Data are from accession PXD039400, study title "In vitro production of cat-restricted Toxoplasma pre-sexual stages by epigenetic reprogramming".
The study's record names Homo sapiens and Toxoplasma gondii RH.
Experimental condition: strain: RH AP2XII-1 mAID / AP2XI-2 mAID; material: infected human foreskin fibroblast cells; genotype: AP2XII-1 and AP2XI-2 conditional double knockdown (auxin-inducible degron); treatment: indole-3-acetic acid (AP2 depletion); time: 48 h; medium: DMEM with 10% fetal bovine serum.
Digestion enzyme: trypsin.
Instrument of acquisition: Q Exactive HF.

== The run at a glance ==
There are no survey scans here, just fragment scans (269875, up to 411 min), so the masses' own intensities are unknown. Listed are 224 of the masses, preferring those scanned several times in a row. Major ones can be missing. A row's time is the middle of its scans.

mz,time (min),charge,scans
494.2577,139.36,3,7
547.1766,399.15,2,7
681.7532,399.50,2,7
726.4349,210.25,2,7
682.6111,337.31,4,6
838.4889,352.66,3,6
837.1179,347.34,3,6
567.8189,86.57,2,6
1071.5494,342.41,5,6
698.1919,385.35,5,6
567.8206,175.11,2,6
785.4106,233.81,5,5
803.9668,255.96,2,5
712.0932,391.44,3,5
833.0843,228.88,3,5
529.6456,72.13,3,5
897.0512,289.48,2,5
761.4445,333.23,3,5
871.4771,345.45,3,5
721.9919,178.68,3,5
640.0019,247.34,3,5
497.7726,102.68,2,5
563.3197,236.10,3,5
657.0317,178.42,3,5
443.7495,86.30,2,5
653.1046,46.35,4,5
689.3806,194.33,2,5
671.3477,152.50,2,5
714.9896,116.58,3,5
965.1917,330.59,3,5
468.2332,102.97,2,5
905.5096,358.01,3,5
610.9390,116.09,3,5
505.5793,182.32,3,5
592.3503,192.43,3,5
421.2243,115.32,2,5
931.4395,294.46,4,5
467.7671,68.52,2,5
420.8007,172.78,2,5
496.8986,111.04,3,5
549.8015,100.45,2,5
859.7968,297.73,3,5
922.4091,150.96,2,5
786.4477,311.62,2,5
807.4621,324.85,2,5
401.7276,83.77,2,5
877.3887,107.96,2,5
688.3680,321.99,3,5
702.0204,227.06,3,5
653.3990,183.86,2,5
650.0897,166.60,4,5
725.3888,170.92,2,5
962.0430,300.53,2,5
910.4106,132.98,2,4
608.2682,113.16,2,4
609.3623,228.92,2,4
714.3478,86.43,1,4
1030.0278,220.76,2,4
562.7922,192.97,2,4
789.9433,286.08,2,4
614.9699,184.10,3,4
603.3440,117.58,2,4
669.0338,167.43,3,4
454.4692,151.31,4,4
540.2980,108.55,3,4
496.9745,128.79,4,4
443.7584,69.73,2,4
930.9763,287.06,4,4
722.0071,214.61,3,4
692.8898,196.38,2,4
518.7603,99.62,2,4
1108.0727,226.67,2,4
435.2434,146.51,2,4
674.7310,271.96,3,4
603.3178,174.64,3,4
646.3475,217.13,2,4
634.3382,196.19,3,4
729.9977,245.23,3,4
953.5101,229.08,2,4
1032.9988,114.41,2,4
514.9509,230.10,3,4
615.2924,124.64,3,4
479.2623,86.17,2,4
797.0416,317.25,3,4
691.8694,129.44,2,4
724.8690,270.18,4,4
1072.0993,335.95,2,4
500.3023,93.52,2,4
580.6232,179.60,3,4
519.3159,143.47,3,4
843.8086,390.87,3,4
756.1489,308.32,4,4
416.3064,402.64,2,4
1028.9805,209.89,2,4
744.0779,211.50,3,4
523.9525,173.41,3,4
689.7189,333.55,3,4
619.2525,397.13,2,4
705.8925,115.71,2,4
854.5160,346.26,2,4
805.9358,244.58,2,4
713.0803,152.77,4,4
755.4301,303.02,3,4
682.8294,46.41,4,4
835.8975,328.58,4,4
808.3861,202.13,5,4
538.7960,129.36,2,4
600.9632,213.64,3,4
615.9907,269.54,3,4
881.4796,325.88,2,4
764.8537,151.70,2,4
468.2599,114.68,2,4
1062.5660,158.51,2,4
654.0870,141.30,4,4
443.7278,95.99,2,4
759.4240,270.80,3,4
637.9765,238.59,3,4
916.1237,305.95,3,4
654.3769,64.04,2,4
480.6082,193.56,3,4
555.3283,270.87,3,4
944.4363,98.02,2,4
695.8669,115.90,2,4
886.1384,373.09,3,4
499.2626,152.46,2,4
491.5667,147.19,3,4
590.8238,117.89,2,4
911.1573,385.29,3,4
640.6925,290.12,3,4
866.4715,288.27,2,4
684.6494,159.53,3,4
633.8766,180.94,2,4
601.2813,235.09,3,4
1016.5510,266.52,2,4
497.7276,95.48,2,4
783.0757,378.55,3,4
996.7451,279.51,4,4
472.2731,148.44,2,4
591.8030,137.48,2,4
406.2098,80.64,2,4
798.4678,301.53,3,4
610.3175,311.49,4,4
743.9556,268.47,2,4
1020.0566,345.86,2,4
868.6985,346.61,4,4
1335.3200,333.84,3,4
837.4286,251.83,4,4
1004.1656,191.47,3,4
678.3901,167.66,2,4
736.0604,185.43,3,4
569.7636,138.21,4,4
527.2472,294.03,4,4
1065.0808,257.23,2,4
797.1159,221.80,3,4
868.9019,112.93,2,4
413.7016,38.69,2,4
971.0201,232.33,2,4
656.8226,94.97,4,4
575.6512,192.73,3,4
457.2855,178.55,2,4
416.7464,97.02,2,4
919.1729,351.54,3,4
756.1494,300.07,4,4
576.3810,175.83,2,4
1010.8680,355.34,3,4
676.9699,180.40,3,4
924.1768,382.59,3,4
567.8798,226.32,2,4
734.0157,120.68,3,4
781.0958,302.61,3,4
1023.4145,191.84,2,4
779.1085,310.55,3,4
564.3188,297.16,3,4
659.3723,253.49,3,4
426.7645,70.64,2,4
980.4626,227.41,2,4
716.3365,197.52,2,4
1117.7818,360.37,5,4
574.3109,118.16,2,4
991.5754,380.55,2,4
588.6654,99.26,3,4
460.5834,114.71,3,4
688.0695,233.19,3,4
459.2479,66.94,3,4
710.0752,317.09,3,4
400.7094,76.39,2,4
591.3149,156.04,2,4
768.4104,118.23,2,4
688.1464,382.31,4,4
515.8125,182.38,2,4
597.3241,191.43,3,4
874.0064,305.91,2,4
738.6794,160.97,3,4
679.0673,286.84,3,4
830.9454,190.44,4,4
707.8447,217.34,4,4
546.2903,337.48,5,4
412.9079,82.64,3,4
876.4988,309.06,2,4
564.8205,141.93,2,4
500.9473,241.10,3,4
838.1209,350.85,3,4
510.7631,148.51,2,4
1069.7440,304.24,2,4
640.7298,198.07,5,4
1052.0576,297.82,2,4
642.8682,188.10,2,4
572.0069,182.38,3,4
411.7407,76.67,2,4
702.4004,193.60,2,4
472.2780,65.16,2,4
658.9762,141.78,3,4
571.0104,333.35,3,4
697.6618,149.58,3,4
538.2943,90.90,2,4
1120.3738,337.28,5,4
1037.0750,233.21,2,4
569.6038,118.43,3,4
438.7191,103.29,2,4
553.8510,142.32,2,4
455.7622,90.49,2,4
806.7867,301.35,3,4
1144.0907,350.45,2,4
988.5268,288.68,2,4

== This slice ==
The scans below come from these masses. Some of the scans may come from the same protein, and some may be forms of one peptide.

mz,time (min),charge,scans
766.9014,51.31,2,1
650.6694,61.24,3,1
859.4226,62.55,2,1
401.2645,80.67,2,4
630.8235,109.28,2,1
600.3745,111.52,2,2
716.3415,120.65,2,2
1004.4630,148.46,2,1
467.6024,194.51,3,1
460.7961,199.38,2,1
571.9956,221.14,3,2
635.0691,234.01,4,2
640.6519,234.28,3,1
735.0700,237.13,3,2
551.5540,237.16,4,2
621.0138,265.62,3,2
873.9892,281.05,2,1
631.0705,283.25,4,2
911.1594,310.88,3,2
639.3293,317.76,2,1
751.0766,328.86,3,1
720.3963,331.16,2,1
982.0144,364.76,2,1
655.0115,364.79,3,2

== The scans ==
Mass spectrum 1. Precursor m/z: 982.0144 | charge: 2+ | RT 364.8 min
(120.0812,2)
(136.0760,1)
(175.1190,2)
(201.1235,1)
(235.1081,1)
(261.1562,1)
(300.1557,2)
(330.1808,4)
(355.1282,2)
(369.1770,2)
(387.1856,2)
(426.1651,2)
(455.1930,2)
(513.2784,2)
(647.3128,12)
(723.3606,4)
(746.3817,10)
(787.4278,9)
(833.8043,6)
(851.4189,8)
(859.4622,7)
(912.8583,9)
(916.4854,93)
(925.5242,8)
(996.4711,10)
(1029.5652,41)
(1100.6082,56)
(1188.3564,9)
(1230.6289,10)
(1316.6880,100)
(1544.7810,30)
Fragment matches: imm F 120.0812 | y1 175.1190 | internal-SL 201.1235 | b2 235.1081 | internal-LAD 300.1557 | b3-H2O 330.1808 | internal-SLAD 387.1856 | y6 647.3128 | y7 746.3817 | y8 859.4622 | y9 916.4854 | y10 1029.5652 | y11 1100.6082 | y15 1544.7810
Assignment: FSLADLSEAIGLVSQAADR
ID confidence: 0.99

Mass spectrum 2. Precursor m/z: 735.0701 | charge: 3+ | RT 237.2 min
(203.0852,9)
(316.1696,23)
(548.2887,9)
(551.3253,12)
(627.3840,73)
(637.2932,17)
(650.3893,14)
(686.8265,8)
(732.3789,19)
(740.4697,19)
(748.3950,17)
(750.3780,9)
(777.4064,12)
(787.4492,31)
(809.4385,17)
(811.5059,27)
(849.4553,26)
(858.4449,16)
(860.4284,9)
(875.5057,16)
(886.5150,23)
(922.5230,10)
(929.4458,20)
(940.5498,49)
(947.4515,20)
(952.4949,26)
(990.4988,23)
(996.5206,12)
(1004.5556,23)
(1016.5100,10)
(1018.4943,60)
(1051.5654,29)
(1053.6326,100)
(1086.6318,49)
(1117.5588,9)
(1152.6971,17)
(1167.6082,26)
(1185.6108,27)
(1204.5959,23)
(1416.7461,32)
Fragment matches: y5 551.3253 | y6 650.3893 | b15 2+ 777.4064 | y7 787.4492 | b8 860.4284 | y8 886.5150 | b9-H2O 929.4458 | b9 947.4515 | a10 990.4988 | b10 1018.4943 | y10 1086.6318 | b11 1117.5588 | b12 1204.5959 | b14 1416.7461
Assignment: EGRPVTYGSAVSLVHVLSGFK
ID confidence: 0.90

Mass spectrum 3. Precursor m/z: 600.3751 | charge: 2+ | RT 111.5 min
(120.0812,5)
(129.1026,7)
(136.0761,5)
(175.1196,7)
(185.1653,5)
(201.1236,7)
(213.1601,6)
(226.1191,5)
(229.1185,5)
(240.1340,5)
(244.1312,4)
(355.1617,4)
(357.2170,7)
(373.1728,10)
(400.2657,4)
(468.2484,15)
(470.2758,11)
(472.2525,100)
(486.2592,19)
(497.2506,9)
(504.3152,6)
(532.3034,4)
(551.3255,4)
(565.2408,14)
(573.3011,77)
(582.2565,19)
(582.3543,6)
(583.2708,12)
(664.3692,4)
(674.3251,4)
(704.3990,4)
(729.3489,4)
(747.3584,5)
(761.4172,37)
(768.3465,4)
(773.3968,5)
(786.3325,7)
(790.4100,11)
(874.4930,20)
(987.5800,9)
Fragment matches: y1-H2O 129.1026 | a2 185.1653 | b2 213.1601 | y5 532.3034 | y7 704.3990 | y8 761.4172 | y9 874.4930 | y10 987.5800
Assignment: VLLLGATSQGLK
ID confidence: 0.90

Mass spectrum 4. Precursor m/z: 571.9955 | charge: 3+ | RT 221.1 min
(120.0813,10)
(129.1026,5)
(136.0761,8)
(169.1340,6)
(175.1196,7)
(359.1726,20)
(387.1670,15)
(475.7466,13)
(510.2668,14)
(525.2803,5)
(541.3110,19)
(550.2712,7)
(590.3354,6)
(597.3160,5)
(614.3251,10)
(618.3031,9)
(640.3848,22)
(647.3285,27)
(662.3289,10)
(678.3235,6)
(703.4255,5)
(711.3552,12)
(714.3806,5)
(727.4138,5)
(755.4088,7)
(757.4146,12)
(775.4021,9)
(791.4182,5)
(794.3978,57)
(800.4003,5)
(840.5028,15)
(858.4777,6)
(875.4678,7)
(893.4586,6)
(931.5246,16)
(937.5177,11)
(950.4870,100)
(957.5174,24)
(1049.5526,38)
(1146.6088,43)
Fragment matches: imm F 120.0813 | y1-H2O 129.1026 | imm Y 136.0761 | y5 541.3110 | y6 640.3848 | b5 662.3289 | b6-H2O 757.4146 | b6 775.4021 | y8 840.5028 | b8-H2O 957.5174
Assignment: YLFHTLVTVVGSLHK
ID confidence: 0.90

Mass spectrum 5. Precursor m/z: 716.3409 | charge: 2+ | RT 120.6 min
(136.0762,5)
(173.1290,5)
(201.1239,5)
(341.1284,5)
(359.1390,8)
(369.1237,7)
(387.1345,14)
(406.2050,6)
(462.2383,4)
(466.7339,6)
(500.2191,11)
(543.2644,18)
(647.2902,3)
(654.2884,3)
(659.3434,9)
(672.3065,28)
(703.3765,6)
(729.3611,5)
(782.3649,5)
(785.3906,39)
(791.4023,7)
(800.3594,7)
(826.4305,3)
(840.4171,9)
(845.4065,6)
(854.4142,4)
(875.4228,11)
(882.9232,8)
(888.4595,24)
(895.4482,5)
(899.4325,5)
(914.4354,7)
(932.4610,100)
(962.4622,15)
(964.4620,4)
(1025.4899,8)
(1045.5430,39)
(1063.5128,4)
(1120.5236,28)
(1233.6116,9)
Fragment matches: a4 359.1390 | b4-H2O 369.1237 | b4 387.1345 | y4 406.2050 | y8 2+ 466.7339 | b5 500.2191 | y5 543.2644 | b6 647.2902 | y6 672.3065 | y7 785.3906 | y8 932.4610 | y9 1045.5430
Assignment: C[Pyro-carbamidomethyl]GSVIFLEHGSSR
ID confidence: 0.70

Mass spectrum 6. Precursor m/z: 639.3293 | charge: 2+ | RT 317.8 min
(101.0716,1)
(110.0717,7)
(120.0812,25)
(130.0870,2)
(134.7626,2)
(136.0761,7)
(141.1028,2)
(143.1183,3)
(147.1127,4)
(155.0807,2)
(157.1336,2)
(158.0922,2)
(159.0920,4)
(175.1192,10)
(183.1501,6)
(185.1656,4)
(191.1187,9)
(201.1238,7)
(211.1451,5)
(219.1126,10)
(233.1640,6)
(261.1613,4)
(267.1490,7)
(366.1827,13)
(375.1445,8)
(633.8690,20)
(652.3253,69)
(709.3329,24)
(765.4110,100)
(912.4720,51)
Fragment matches: imm F 120.0812 | y1-NH3 158.0922 | y1 175.1192 | a2 191.1187 | b2 219.1126 | internal-FI-CO 233.1640 | internal-FI 261.1613 | b3 366.1827 | y3-NH3 375.1445 | y5 652.3253 | y6 765.4110 | y7 912.4720
Assignment: AFFFIFLC[Carbamidomethyl]GR
ID confidence: 0.99

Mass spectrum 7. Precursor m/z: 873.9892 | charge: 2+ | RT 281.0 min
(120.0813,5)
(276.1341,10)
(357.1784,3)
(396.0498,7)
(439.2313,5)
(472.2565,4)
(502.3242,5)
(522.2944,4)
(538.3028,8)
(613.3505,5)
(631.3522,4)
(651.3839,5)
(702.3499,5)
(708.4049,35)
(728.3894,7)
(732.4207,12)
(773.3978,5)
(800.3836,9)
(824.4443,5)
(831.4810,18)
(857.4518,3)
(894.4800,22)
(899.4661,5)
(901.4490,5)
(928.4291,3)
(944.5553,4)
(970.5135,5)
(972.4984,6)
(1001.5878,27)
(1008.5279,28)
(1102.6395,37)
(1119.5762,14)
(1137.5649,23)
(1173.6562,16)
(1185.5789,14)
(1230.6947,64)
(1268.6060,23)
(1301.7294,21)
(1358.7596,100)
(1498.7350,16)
Fragment matches: imm F 120.0813 | b3 276.1341 | y4 502.3242 | y5-H2O 613.3505 | y6 732.4207 | y7 831.4810 | y9 1001.5878 | y10 1102.6395 | y12 1230.6947 | y13 1301.7294 | y14 1358.7596
Assignment: GAFLGAGATGIVTELIEK
ID confidence: 0.99

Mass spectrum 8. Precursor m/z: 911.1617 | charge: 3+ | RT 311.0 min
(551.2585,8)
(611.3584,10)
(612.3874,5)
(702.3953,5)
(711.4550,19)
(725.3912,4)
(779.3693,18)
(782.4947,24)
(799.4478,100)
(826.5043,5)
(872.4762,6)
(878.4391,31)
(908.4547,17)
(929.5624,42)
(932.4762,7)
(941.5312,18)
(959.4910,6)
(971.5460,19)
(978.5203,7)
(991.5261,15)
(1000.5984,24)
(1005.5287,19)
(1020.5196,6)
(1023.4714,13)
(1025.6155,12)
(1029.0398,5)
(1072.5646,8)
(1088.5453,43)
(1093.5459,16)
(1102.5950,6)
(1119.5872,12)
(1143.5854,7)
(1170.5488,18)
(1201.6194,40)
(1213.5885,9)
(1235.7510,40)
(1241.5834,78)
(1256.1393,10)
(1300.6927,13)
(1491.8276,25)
Fragment matches: y6 702.3953 | y7 799.4478 | b9 908.4547 | b10 1023.4714 | y9 1025.6155 | b11 1170.5488 | a12 1213.5885 | y11 1235.7510 | b12 1241.5834
Assignment: AHDSPVTSLDFAPASPLLLPPFVSPR
ID confidence: 0.90

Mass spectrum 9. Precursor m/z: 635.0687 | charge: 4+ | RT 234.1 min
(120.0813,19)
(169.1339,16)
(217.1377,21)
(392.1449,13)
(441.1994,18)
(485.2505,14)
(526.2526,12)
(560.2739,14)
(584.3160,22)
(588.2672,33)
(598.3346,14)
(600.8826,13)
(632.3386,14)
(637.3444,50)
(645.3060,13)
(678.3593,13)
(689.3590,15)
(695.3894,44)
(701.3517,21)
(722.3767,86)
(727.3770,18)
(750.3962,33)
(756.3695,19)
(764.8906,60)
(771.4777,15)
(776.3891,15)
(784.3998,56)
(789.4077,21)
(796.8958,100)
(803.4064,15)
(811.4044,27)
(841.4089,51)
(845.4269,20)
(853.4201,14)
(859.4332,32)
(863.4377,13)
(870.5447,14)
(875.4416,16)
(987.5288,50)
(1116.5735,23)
Fragment matches: imm F 120.0813 | a2 217.1377 | internal-DEF 392.1449 | internal-PVDE 441.1994 | y4 526.2526 | internal-PVDEF 588.2672 | internal-PVDEFL 701.3517 | y6 722.3767 | y13-CH4SO 2+ 764.8906 | y13 2+ 796.8958 | y7 859.4332 | y8 987.5288
Assignment: MLPVDEFLPVM[Oxidation]FDKHPVSEYK
ID confidence: 0.90

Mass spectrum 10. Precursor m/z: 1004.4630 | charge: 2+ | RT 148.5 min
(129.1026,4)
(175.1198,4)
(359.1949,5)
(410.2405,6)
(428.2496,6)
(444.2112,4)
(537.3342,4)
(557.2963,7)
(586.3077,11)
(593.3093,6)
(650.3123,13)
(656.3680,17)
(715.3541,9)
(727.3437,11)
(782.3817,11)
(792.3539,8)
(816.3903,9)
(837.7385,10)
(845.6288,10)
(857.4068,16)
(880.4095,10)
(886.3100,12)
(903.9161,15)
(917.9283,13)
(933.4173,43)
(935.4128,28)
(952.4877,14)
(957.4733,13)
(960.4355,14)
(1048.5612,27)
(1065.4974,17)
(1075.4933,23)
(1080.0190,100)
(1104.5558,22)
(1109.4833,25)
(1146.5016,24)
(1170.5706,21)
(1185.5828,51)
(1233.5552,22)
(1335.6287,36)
Fragment matches: no assignments
Assignment: none found

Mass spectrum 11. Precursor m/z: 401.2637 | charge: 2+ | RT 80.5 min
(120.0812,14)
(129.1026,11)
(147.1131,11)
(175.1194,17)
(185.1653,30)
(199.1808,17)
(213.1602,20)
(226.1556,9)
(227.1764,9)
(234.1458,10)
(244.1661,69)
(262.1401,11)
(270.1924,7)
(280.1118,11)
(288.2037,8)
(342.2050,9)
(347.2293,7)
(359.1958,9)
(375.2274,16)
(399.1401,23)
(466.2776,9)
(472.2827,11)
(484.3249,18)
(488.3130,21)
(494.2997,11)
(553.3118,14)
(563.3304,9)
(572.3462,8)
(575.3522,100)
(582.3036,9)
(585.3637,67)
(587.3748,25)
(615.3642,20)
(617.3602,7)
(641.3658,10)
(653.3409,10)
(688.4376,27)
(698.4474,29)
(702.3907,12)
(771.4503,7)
Fragment matches: y1 175.1194 | a2 199.1808 | b2 227.1764 | y5 575.3522 | y6 688.4376
Assignment: LLSITVR
ID confidence: 0.30
Not ruled out: IISLSLR, 0.30; LISSLLR, 0.10; LLSTVIR, 0.05
Different peptides fit this precursor.

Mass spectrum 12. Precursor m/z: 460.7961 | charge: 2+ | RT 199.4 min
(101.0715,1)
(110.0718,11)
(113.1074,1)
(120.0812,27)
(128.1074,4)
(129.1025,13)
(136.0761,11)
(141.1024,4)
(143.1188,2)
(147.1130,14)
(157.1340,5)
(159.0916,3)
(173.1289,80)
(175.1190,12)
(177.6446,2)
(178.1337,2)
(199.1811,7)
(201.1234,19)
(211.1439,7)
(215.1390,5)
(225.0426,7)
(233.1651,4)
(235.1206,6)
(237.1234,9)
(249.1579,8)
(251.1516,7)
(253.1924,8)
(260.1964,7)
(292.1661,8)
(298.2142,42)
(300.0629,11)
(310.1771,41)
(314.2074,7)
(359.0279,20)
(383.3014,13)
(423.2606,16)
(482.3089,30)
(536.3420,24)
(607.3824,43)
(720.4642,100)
Fragment matches: y1-H2O 129.1025 | imm Y 136.0761 | y1 147.1130 | a2 173.1289 | b2 201.1234 | y2-H2O 292.1661 | internal-ILA 298.2142 | y2 310.1771 | b3 314.2074 | y3 423.2606 | y4 536.3420 | y5 607.3824 | y6 720.4642
Assignment: SILALLYK
ID confidence: 0.99

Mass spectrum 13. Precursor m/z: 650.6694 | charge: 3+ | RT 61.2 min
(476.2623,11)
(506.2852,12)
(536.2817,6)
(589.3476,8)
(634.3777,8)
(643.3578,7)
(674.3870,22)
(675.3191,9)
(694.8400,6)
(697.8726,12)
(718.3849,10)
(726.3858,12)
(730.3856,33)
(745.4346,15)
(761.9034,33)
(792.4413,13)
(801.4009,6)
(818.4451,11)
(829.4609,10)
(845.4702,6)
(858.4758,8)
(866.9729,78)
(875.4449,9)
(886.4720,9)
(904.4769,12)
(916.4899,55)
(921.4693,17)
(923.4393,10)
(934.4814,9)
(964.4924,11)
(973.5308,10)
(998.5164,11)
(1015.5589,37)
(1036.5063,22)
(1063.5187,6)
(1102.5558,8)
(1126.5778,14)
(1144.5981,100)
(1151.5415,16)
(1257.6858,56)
Fragment matches: internal-PIAGH 476.2623 | internal-PIAGHI 589.3476 | y5 643.3578 | y12 2+ 697.8726 | y13 2+ 726.3858 | y6 730.3856 | y14 2+ 761.9034 | y15 2+ 818.4451 | y7 829.4609 | y16 2+ 866.9729 | y8 916.4899 | y9 1015.5589 | y10-H2O 1126.5778 | y10 1144.5981 | y11 1257.6858
Assignment: GC[Carbamidomethyl]PIAGHIEVSVSNEKPR
ID confidence: 0.99

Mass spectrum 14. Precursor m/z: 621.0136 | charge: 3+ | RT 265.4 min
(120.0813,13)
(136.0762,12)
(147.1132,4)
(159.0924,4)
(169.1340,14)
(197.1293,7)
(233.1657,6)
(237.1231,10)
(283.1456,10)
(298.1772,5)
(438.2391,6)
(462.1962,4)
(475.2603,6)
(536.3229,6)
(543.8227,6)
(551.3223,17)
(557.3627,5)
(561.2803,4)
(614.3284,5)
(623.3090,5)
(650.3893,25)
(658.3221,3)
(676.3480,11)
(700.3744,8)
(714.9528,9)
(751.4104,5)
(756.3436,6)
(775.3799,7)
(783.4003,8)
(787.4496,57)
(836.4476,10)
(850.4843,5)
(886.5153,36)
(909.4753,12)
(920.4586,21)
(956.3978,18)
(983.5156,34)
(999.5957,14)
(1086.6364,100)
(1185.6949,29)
Compared with scan 2, this peptide measures about 342.17 Da lighter. Recurring here: scan 2's y5, y6, y7, y8 and y10.
Fragment matches: imm F 120.0813 | imm Y 136.0762 | y1 147.1132 | a2 169.1340 | b2 197.1293 | b3 298.1772 | y4 438.2391 | y10 2+ 543.8227 | y5 551.3223 | y6 650.3893 | b7-H2O 658.3221 | y7 787.4496 | y8 886.5153 | y9 999.5957 | y10 1086.6364 | y11 1185.6949
Assignment: PVTYGSAVSLVHVLSGFK
ID confidence: 0.99

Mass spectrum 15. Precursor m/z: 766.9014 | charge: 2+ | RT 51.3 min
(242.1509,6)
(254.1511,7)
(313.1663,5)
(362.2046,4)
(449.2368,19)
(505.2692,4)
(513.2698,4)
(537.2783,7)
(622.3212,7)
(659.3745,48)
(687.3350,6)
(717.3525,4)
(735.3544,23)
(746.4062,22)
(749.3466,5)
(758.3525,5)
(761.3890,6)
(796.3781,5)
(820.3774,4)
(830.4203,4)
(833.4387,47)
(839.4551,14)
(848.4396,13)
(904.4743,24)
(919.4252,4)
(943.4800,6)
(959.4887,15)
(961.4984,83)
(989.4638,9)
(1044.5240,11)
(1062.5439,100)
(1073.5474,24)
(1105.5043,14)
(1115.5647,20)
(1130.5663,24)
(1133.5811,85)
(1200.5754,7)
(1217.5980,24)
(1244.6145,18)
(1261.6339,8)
Fragment matches: internal-LQ 242.1509 | b3-H2O 254.1511 | y3 362.2046 | y4 449.2368 | internal-PISSQ 513.2698 | y13-H2O 2+ 622.3212 | y6 659.3745 | y7 746.4062 | y8 833.4387 | y9 904.4743 | y10-H2O 943.4800 | y10 961.4984 | y11 1062.5439 | y12-H2O 1115.5647 | y12 1133.5811 | y13-NH3 1244.6145 | y13 1261.6339
Assignment: GTLQATGASSPISSQK
ID confidence: 0.99

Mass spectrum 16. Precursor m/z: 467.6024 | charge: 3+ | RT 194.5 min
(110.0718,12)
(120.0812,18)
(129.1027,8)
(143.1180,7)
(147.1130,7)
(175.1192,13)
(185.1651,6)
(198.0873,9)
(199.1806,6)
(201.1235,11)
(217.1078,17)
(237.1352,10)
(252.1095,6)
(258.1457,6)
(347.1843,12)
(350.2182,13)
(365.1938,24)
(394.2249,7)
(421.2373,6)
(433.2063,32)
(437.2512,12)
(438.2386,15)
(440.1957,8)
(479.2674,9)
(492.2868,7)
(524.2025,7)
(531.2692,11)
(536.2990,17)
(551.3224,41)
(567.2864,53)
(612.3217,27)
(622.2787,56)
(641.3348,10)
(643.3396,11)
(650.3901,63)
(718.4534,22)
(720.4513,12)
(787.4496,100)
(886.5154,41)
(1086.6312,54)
Against scan 14, the neutral mass is about 460.23 Da lighter. Shared peaks include that scan's y1, y4, y5, y6, y7, y8 and y10.
Fragment matches: imm H 110.0718 | imm F 120.0812 | y1-H2O 129.1027 | y1 147.1130 | b3-H2O 198.0873 | internal-SL 201.1235 | internal-VH 237.1352 | internal-SAV 258.1457 | internal-LVH 350.2182 | y7 2+ 394.2249 | internal-SLVH 437.2512 | y4 438.2386 | y5 551.3224 | y6 650.3901 | y7 787.4496 | y8 886.5154 | y10 1086.6312
Assignment: GSAVSLVHVLSGFK
ID confidence: 0.99

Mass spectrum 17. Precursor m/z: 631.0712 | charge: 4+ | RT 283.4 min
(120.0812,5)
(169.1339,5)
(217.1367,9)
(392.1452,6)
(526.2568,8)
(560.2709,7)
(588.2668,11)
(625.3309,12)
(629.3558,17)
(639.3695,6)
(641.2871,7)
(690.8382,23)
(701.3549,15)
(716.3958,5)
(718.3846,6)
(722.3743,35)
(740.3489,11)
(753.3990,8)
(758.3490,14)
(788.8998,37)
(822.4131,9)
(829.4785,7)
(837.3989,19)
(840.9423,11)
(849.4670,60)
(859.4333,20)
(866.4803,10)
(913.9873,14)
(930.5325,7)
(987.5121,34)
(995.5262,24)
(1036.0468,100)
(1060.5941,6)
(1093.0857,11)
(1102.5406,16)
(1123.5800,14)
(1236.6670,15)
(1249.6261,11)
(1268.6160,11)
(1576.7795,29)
Against scan 9, the neutral mass is about 15.99 Da lighter. The peaks in common include scan 9's y4, y6, y7 and y8. Moved by the same mass, divided by the ion's charge: that scan's y13 2+ to 788.8998.
Fragment matches: imm F 120.0812 | a2 217.1367 | internal-DEF 392.1452 | y4 526.2568 | internal-PVDEF 588.2668 | y5 625.3309 | y11 2+ 690.8382 | internal-PVDEFL 701.3549 | y6 722.3743 | y13 2+ 788.8998 | y7 859.4333 | y8 987.5121 | y9 1102.5406 | b10-H2O 1123.5800 | y10 1249.6261 | y13 1576.7795
Assignment: MLPVDEFLPVMFDKHPVSEYK
ID confidence: 0.90

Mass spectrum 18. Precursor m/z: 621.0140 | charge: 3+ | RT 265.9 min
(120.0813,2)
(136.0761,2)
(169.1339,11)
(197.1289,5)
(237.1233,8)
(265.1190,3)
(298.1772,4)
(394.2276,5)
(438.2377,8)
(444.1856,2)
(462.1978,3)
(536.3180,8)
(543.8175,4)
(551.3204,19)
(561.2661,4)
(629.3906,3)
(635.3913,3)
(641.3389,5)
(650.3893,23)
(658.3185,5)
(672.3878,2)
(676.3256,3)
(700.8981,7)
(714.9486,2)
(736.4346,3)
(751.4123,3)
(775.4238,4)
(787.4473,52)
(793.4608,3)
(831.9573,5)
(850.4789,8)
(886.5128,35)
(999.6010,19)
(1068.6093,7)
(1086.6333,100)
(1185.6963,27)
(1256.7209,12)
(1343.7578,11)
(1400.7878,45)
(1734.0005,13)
The same precursor as scan 14. Shared peaks include scan 14's y5, y6, y7, y8, y9, y10, y10 2+ and y11.
Fragment matches: imm F 120.0813 | imm Y 136.0761 | a2 169.1339 | b2 197.1289 | internal-TY-CO 237.1233 | internal-TY 265.1190 | b3 298.1772 | y7 2+ 394.2276 | y4 438.2377 | y10 2+ 543.8175 | y5 551.3204 | y6 650.3893 | b7-H2O 658.3185 | y13 2+ 672.3878 | b7 676.3256 | y14 2+ 700.8981 | b16-H2O 2+ 775.4238 | y7 787.4473 | y8 886.5128 | y9 999.6010 | y10-H2O 1068.6093 | y10 1086.6333 | y11 1185.6963 | y12 1256.7209 | y13 1343.7578 | y14 1400.7878
Assignment: PVTYGSAVSLVHVLSGFK
ID confidence: 0.99

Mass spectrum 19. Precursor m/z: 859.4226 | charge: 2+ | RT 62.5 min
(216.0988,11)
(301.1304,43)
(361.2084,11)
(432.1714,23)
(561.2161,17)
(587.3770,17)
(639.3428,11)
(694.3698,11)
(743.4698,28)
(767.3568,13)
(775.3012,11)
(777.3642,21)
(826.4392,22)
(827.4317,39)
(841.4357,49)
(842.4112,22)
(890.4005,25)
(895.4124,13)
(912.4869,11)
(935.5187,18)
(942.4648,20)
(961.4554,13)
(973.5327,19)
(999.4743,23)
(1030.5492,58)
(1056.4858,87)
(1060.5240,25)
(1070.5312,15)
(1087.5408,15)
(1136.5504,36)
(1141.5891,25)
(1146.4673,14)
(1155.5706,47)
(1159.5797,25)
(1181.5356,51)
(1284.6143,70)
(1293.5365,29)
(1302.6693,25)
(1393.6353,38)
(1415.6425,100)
Fragment matches: b2 216.0988 | y3 361.2084 | y5 587.3770 | y7 743.4698 | y9 973.5327 | y10 1030.5492 | y11-NH3 1141.5891 | y13 1302.6693
Assignment: SQAEGSQGDN[Deamidated]GVLLVDK
ID confidence: 0.80

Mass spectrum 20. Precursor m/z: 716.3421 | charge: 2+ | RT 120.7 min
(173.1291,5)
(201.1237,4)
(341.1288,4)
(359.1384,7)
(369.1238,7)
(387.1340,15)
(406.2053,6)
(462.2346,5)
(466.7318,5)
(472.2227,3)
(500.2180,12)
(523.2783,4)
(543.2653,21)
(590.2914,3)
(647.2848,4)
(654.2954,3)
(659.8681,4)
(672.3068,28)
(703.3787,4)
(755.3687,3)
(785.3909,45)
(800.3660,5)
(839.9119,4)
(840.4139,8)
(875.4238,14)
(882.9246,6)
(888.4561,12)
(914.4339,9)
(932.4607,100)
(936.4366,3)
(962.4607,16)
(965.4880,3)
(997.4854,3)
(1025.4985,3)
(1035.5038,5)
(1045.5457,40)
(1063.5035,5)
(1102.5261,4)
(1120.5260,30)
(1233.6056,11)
Fragment matches: a4 359.1384 | b4-H2O 369.1238 | b4 387.1340 | y4 406.2053 | y8 2+ 466.7318 | a5 472.2227 | b5 500.2180 | y9 2+ 523.2783 | y5 543.2653 | b6 647.2848 | y6-H2O 654.2954 | y6 672.3068 | y7 785.3909 | y8 932.4607 | y9 1045.5457
Assignment: C[Pyro-carbamidomethyl]GSVIFLEHGSSR
ID confidence: 0.70

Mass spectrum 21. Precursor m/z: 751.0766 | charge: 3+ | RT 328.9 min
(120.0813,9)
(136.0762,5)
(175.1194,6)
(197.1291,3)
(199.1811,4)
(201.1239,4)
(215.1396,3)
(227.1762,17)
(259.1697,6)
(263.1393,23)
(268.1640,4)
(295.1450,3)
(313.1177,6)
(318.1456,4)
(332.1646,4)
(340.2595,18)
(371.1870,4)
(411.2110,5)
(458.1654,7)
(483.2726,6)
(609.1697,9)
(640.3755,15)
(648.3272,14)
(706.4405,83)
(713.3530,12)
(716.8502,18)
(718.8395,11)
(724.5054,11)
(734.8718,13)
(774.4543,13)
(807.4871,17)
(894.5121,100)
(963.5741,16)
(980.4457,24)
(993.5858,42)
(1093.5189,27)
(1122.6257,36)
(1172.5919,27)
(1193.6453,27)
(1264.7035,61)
Fragment matches: y1 175.1194 | internal-LL-CO 199.1811 | internal-LL 227.1762 | b4-H2O 313.1177 | internal-M[Oxidation]AL 332.1646 | y6 706.4405 | y7 807.4871 | y8 894.5121 | y9 993.5858 | y10 1122.6257 | y12 1264.7035
Assignment: GGTDLVM[Oxidation]ALLAAEVSTPALHLR
ID confidence: 0.90

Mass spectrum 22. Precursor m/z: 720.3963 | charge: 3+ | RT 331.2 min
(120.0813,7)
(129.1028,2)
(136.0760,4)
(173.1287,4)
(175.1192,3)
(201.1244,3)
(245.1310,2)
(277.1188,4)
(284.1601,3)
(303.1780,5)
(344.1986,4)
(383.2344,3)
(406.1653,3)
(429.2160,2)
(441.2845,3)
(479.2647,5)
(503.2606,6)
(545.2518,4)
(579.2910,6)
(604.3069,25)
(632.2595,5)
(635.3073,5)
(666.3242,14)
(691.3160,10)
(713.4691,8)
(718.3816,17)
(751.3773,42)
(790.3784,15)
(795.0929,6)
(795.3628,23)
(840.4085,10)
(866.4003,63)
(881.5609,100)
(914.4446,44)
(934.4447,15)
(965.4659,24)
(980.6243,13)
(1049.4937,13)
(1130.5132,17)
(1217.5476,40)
Fragment matches: imm Y 136.0760 | y1 175.1192 | y8 2+ 441.2845 | b6 632.2595 | y6 713.4691 | y8 881.5609 | y9 980.6243
Assignment: EAQSSEALYTVVPALVNVLR
ID confidence: 0.55
Further peaks fit a co-eluting peptide: TVTVWELISSEYFTAEQR, 3+, precursor 720.36. Ions: b2 201.1244 | y2 303.1780 | y4 503.2606 | y5 604.3069 | y6 751.3773 | y7 914.4446 | y9 1130.5132 | y10 1217.5476

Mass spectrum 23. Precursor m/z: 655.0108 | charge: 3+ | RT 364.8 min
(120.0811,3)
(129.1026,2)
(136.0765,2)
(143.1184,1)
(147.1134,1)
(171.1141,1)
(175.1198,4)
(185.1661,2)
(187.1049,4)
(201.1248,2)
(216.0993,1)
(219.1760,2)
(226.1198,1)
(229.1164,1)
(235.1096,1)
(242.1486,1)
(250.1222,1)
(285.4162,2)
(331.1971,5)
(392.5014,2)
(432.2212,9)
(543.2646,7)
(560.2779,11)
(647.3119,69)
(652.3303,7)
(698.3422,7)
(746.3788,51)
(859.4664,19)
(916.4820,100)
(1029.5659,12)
The same neutral mass as scan 1, in a different charge state and at about the same time. Recurring here: scan 1's b2, y1, y6, y7, y8, y9 and y10.
Fragment matches: imm F 120.0811 | internal-IG-CO 143.1184 | internal-IG 171.1141 | y1 175.1198 | internal-SL 201.1248 | internal-SQ 216.0993 | internal-DL 229.1164 | b2 235.1096 | internal-AIG 242.1486 | y4 432.2212 | y5 560.2779 | y6 647.3119 | y7 746.3788 | y8 859.4664 | y9 916.4820 | y10 1029.5659
Assignment: FSLADLSEAIGLVSQAADR
ID confidence: 0.99

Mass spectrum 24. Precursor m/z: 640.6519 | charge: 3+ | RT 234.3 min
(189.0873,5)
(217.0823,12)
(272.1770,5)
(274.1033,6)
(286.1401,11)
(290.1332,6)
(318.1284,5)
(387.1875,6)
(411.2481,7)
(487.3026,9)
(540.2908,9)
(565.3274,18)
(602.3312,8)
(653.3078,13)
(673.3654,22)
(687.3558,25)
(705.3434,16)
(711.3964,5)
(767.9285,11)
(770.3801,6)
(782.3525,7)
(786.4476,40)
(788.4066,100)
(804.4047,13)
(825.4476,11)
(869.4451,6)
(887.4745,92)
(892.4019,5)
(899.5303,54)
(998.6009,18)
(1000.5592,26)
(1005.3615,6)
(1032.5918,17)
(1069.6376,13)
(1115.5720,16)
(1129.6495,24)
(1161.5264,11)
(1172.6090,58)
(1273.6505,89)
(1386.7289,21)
Fragment matches: a2 189.0873 | b2 217.0823 | internal-TGD 274.1033 | internal-GDI 286.1401 | internal-MW-CO 290.1332 | internal-MW 318.1284 | internal-LTGD 387.1875 | y3 411.2481 | y4 540.2908 | y5 687.3558 | y6 788.4066 | y7 887.4745 | y8 1000.5592 | y10 1172.6090 | y11 1273.6505 | y12 1386.7289
Assignment: SEMWLTGDIVTFEHVR
ID confidence: 0.99

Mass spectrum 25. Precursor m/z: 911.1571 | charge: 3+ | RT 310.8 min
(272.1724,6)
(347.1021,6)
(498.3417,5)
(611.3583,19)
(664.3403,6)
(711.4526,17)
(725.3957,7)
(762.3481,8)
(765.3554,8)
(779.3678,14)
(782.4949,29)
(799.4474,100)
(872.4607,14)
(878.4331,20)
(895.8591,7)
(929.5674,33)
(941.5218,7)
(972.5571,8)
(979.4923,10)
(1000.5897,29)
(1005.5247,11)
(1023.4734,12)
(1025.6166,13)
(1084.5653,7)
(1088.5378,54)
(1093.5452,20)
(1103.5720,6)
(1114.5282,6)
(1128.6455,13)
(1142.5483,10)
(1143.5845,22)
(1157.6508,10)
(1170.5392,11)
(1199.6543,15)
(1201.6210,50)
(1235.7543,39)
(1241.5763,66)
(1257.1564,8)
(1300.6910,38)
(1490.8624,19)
The same precursor as scan 8 and at about the same time. The peaks in common include scan 8's b10, b11, b12, y7, y9 and y11.
Fragment matches: y2 272.1724 | y7 799.4474 | b10 1023.4734 | y9 1025.6166 | a11 1142.5483 | b11 1170.5392 | y11 1235.7543 | b12 1241.5763 | y14 1490.8624
Assignment: AHDSPVTSLDFAPASPLLLPPFVSPR
ID confidence: 0.90

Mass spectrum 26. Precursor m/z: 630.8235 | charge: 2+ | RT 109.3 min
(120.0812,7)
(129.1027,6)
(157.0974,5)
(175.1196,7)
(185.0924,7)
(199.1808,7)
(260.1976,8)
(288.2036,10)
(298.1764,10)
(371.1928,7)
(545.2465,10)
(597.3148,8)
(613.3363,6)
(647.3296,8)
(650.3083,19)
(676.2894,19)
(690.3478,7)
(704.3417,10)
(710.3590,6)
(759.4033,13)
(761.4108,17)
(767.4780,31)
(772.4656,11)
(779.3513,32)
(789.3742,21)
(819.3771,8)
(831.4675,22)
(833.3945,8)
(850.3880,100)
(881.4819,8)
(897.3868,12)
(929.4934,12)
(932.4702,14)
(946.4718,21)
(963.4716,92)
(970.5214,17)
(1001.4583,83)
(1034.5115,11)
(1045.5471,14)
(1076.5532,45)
Fragment matches: imm F 120.0812 | a2 157.0974 | y1 175.1196 | b2 185.0924 | b3 298.1764 | y5 650.3083 | y6 779.3513 | y7 850.3880 | y8 963.4716 | y9 1076.5532
Assignment: SPLLAEC[Carbamidomethyl]AFPR
ID confidence: 0.99

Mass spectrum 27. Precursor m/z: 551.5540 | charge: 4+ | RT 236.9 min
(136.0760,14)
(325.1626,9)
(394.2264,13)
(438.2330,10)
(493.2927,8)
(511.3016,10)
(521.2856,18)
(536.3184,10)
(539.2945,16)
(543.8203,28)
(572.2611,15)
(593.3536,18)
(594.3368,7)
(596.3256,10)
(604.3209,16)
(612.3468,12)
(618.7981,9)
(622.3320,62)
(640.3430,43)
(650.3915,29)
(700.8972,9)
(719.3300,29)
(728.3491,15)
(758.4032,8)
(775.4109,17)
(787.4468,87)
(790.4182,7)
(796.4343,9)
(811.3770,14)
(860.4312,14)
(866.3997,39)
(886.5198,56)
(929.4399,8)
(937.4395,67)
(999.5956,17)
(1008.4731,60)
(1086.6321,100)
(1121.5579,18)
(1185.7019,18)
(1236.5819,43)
Same neutral mass as scan 2, at another charge and at about the same time. Shared peaks include scan 2's b8, y6, y7, y8 and y10.
Fragment matches: imm Y 136.0760 | b3-H2O 325.1626 | y7 2+ 394.2264 | y4 438.2330 | a5 511.3016 | b5-H2O 521.2856 | b5 539.2945 | y10 2+ 543.8203 | y11 2+ 593.3536 | a6 612.3468 | b6-H2O 622.3320 | b6 640.3430 | y6 650.3915 | y14 2+ 700.8972 | y7 787.4468 | b8 860.4312 | y8 886.5198 | b9-H2O 929.4399 | y9 999.5956 | y10 1086.6321 | y11 1185.7019
Assignment: EGRPVTYGSAVSLVHVLSGFK
ID confidence: 0.99
Further peaks fit a co-eluting peptide: SETVDLAAFFHEMR, 3+, precursor 551.60. Ions: y4 572.2611 | y5 719.3300 | y6 866.3997 | y7 937.4395 | y8 1008.4731 | y9 1121.5579 | y10 1236.5819

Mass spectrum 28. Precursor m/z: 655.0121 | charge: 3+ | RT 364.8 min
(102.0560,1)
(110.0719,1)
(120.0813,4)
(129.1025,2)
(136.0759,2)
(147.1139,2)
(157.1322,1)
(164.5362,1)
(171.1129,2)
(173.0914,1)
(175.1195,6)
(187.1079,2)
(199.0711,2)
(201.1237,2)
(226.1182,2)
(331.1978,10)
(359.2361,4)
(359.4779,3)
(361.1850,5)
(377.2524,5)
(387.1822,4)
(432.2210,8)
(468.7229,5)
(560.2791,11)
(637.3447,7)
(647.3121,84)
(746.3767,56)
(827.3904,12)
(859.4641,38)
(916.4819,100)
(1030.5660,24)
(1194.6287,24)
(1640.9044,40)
Same neutral mass as scan 1, in a different charge state and at about the same time. Shared peaks include that scan's y1, y6, y7, y8 and y9.
Fragment matches: imm E 102.0560 | imm F 120.0813 | internal-IG 171.1129 | y1 175.1195 | internal-VS 187.1079 | internal-SL 201.1237 | y3 361.1850 | y4 432.2210 | y5 560.2791 | y6 647.3121 | y7 746.3767 | y8 859.4641 | y9 916.4819
Assignment: FSLADLSEAIGLVSQAADR
ID confidence: 0.90

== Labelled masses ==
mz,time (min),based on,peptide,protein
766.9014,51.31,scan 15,GTLQATGASSPISSQK,Putative transmembrane protein (A0A125YJ46)
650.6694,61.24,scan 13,GC[Carbamidomethyl]PIAGHIEVSVSNEKPR,Putative transmembrane protein (A0A125YJ46)
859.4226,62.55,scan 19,SQAEGSQGDN[Deamidated]GVLLVDK (uncertain),"TLC domain-containing protein (A0A0F7UN74), if the peptide is right"
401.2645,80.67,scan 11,LLSITVR (only a guess),-
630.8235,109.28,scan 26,SPLLAEC[Carbamidomethyl]AFPR,TLC domain-containing protein (A0A0F7UN74)
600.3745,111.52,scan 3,VLLLGATSQGLK,Putative ARM repeat protein (B6KHI3)
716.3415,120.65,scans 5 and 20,C[Pyro-carbamidomethyl]GSVIFLEHGSSR (uncertain),"Putative transmembrane protein (A0A125YJ46), if the peptide is right"
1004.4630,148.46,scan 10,unknown,-
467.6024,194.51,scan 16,GSAVSLVHVLSGFK,Putative transmembrane protein (A0A125YJ46)
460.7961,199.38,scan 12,SILALLYK,Putative ARM repeat protein (B6KHI3)
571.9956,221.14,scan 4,YLFHTLVTVVGSLHK,non-specific serine/threonine protein kinase (A0A0F7UR53)
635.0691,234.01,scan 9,MLPVDEFLPVM[Oxidation]FDKHPVSEYK,COLGALT1
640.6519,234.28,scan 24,SEMWLTGDIVTFEHVR,Putative transmembrane protein (A0A125YJ46)
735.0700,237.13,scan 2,EGRPVTYGSAVSLVHVLSGFK,Putative transmembrane protein (A0A125YJ46)
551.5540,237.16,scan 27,EGRPVTYGSAVSLVHVLSGFK,Putative transmembrane protein (A0A125YJ46)
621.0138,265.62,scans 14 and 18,PVTYGSAVSLVHVLSGFK,Putative transmembrane protein (A0A125YJ46)
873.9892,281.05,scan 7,GAFLGAGATGIVTELIEK,non-specific serine/threonine protein kinase (A0A0F7UR53)
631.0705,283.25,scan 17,MLPVDEFLPVMFDKHPVSEYK,COLGALT1
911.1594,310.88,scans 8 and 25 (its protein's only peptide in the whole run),AHDSPVTSLDFAPASPLLLPPFVSPR,"WD domain, G-beta repeat-containing protein (V4ZD09) (rests on one peptide)"
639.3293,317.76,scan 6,AFFFIFLC[Carbamidomethyl]GR,TLC domain-containing protein (A0A0F7UN74)
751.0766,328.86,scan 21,GGTDLVM[Oxidation]ALLAAEVSTPALHLR,TLC domain-containing protein (A0A0F7UN74)
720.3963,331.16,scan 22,EAQSSEALYTVVPALVNVLR (uncertain),"Putative ARM repeat protein (B6KHI3), if the peptide is right"
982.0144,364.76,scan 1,FSLADLSEAIGLVSQAADR,Putative ARM repeat protein (B6KHI3)
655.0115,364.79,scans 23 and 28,FSLADLSEAIGLVSQAADR,Putative ARM repeat protein (B6KHI3)

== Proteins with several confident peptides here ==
- Scans 1, 3, 12, 23 and 28: 3 peptides of Putative ARM repeat protein (BN1205_002100, B6KHI3, Toxoplasma gondii). These scans cover residues 375-382, 501-519 and 591-602 of its 891 residues. Scan 22 may belong here too.
- Scans 2, 13, 14, 15, 16, 18, 24 and 27: 6 peptides of Putative transmembrane protein (BN1205_069300, A0A125YJ46, Toxoplasma gondii). These scans cover residues 82-102, 198-213, 237-252 and 273-290 of its 328 residues. Scans 5 and 20 may belong here too.
- Scans 4 and 7: 2 peptides of non-specific serine/threonine protein kinase (BN1205_013410, A0A0F7UR53, Toxoplasma gondii). These scans cover residues 446-463 and 589-603 of its 776 residues.
- Scans 6, 21 and 26: 3 peptides of TLC domain-containing protein (BN1205_012750, A0A0F7UN74, Toxoplasma gondii). These scans cover residues 86-96, 192-213 and 354-363 of its 460 residues. Scan 19 may belong here too.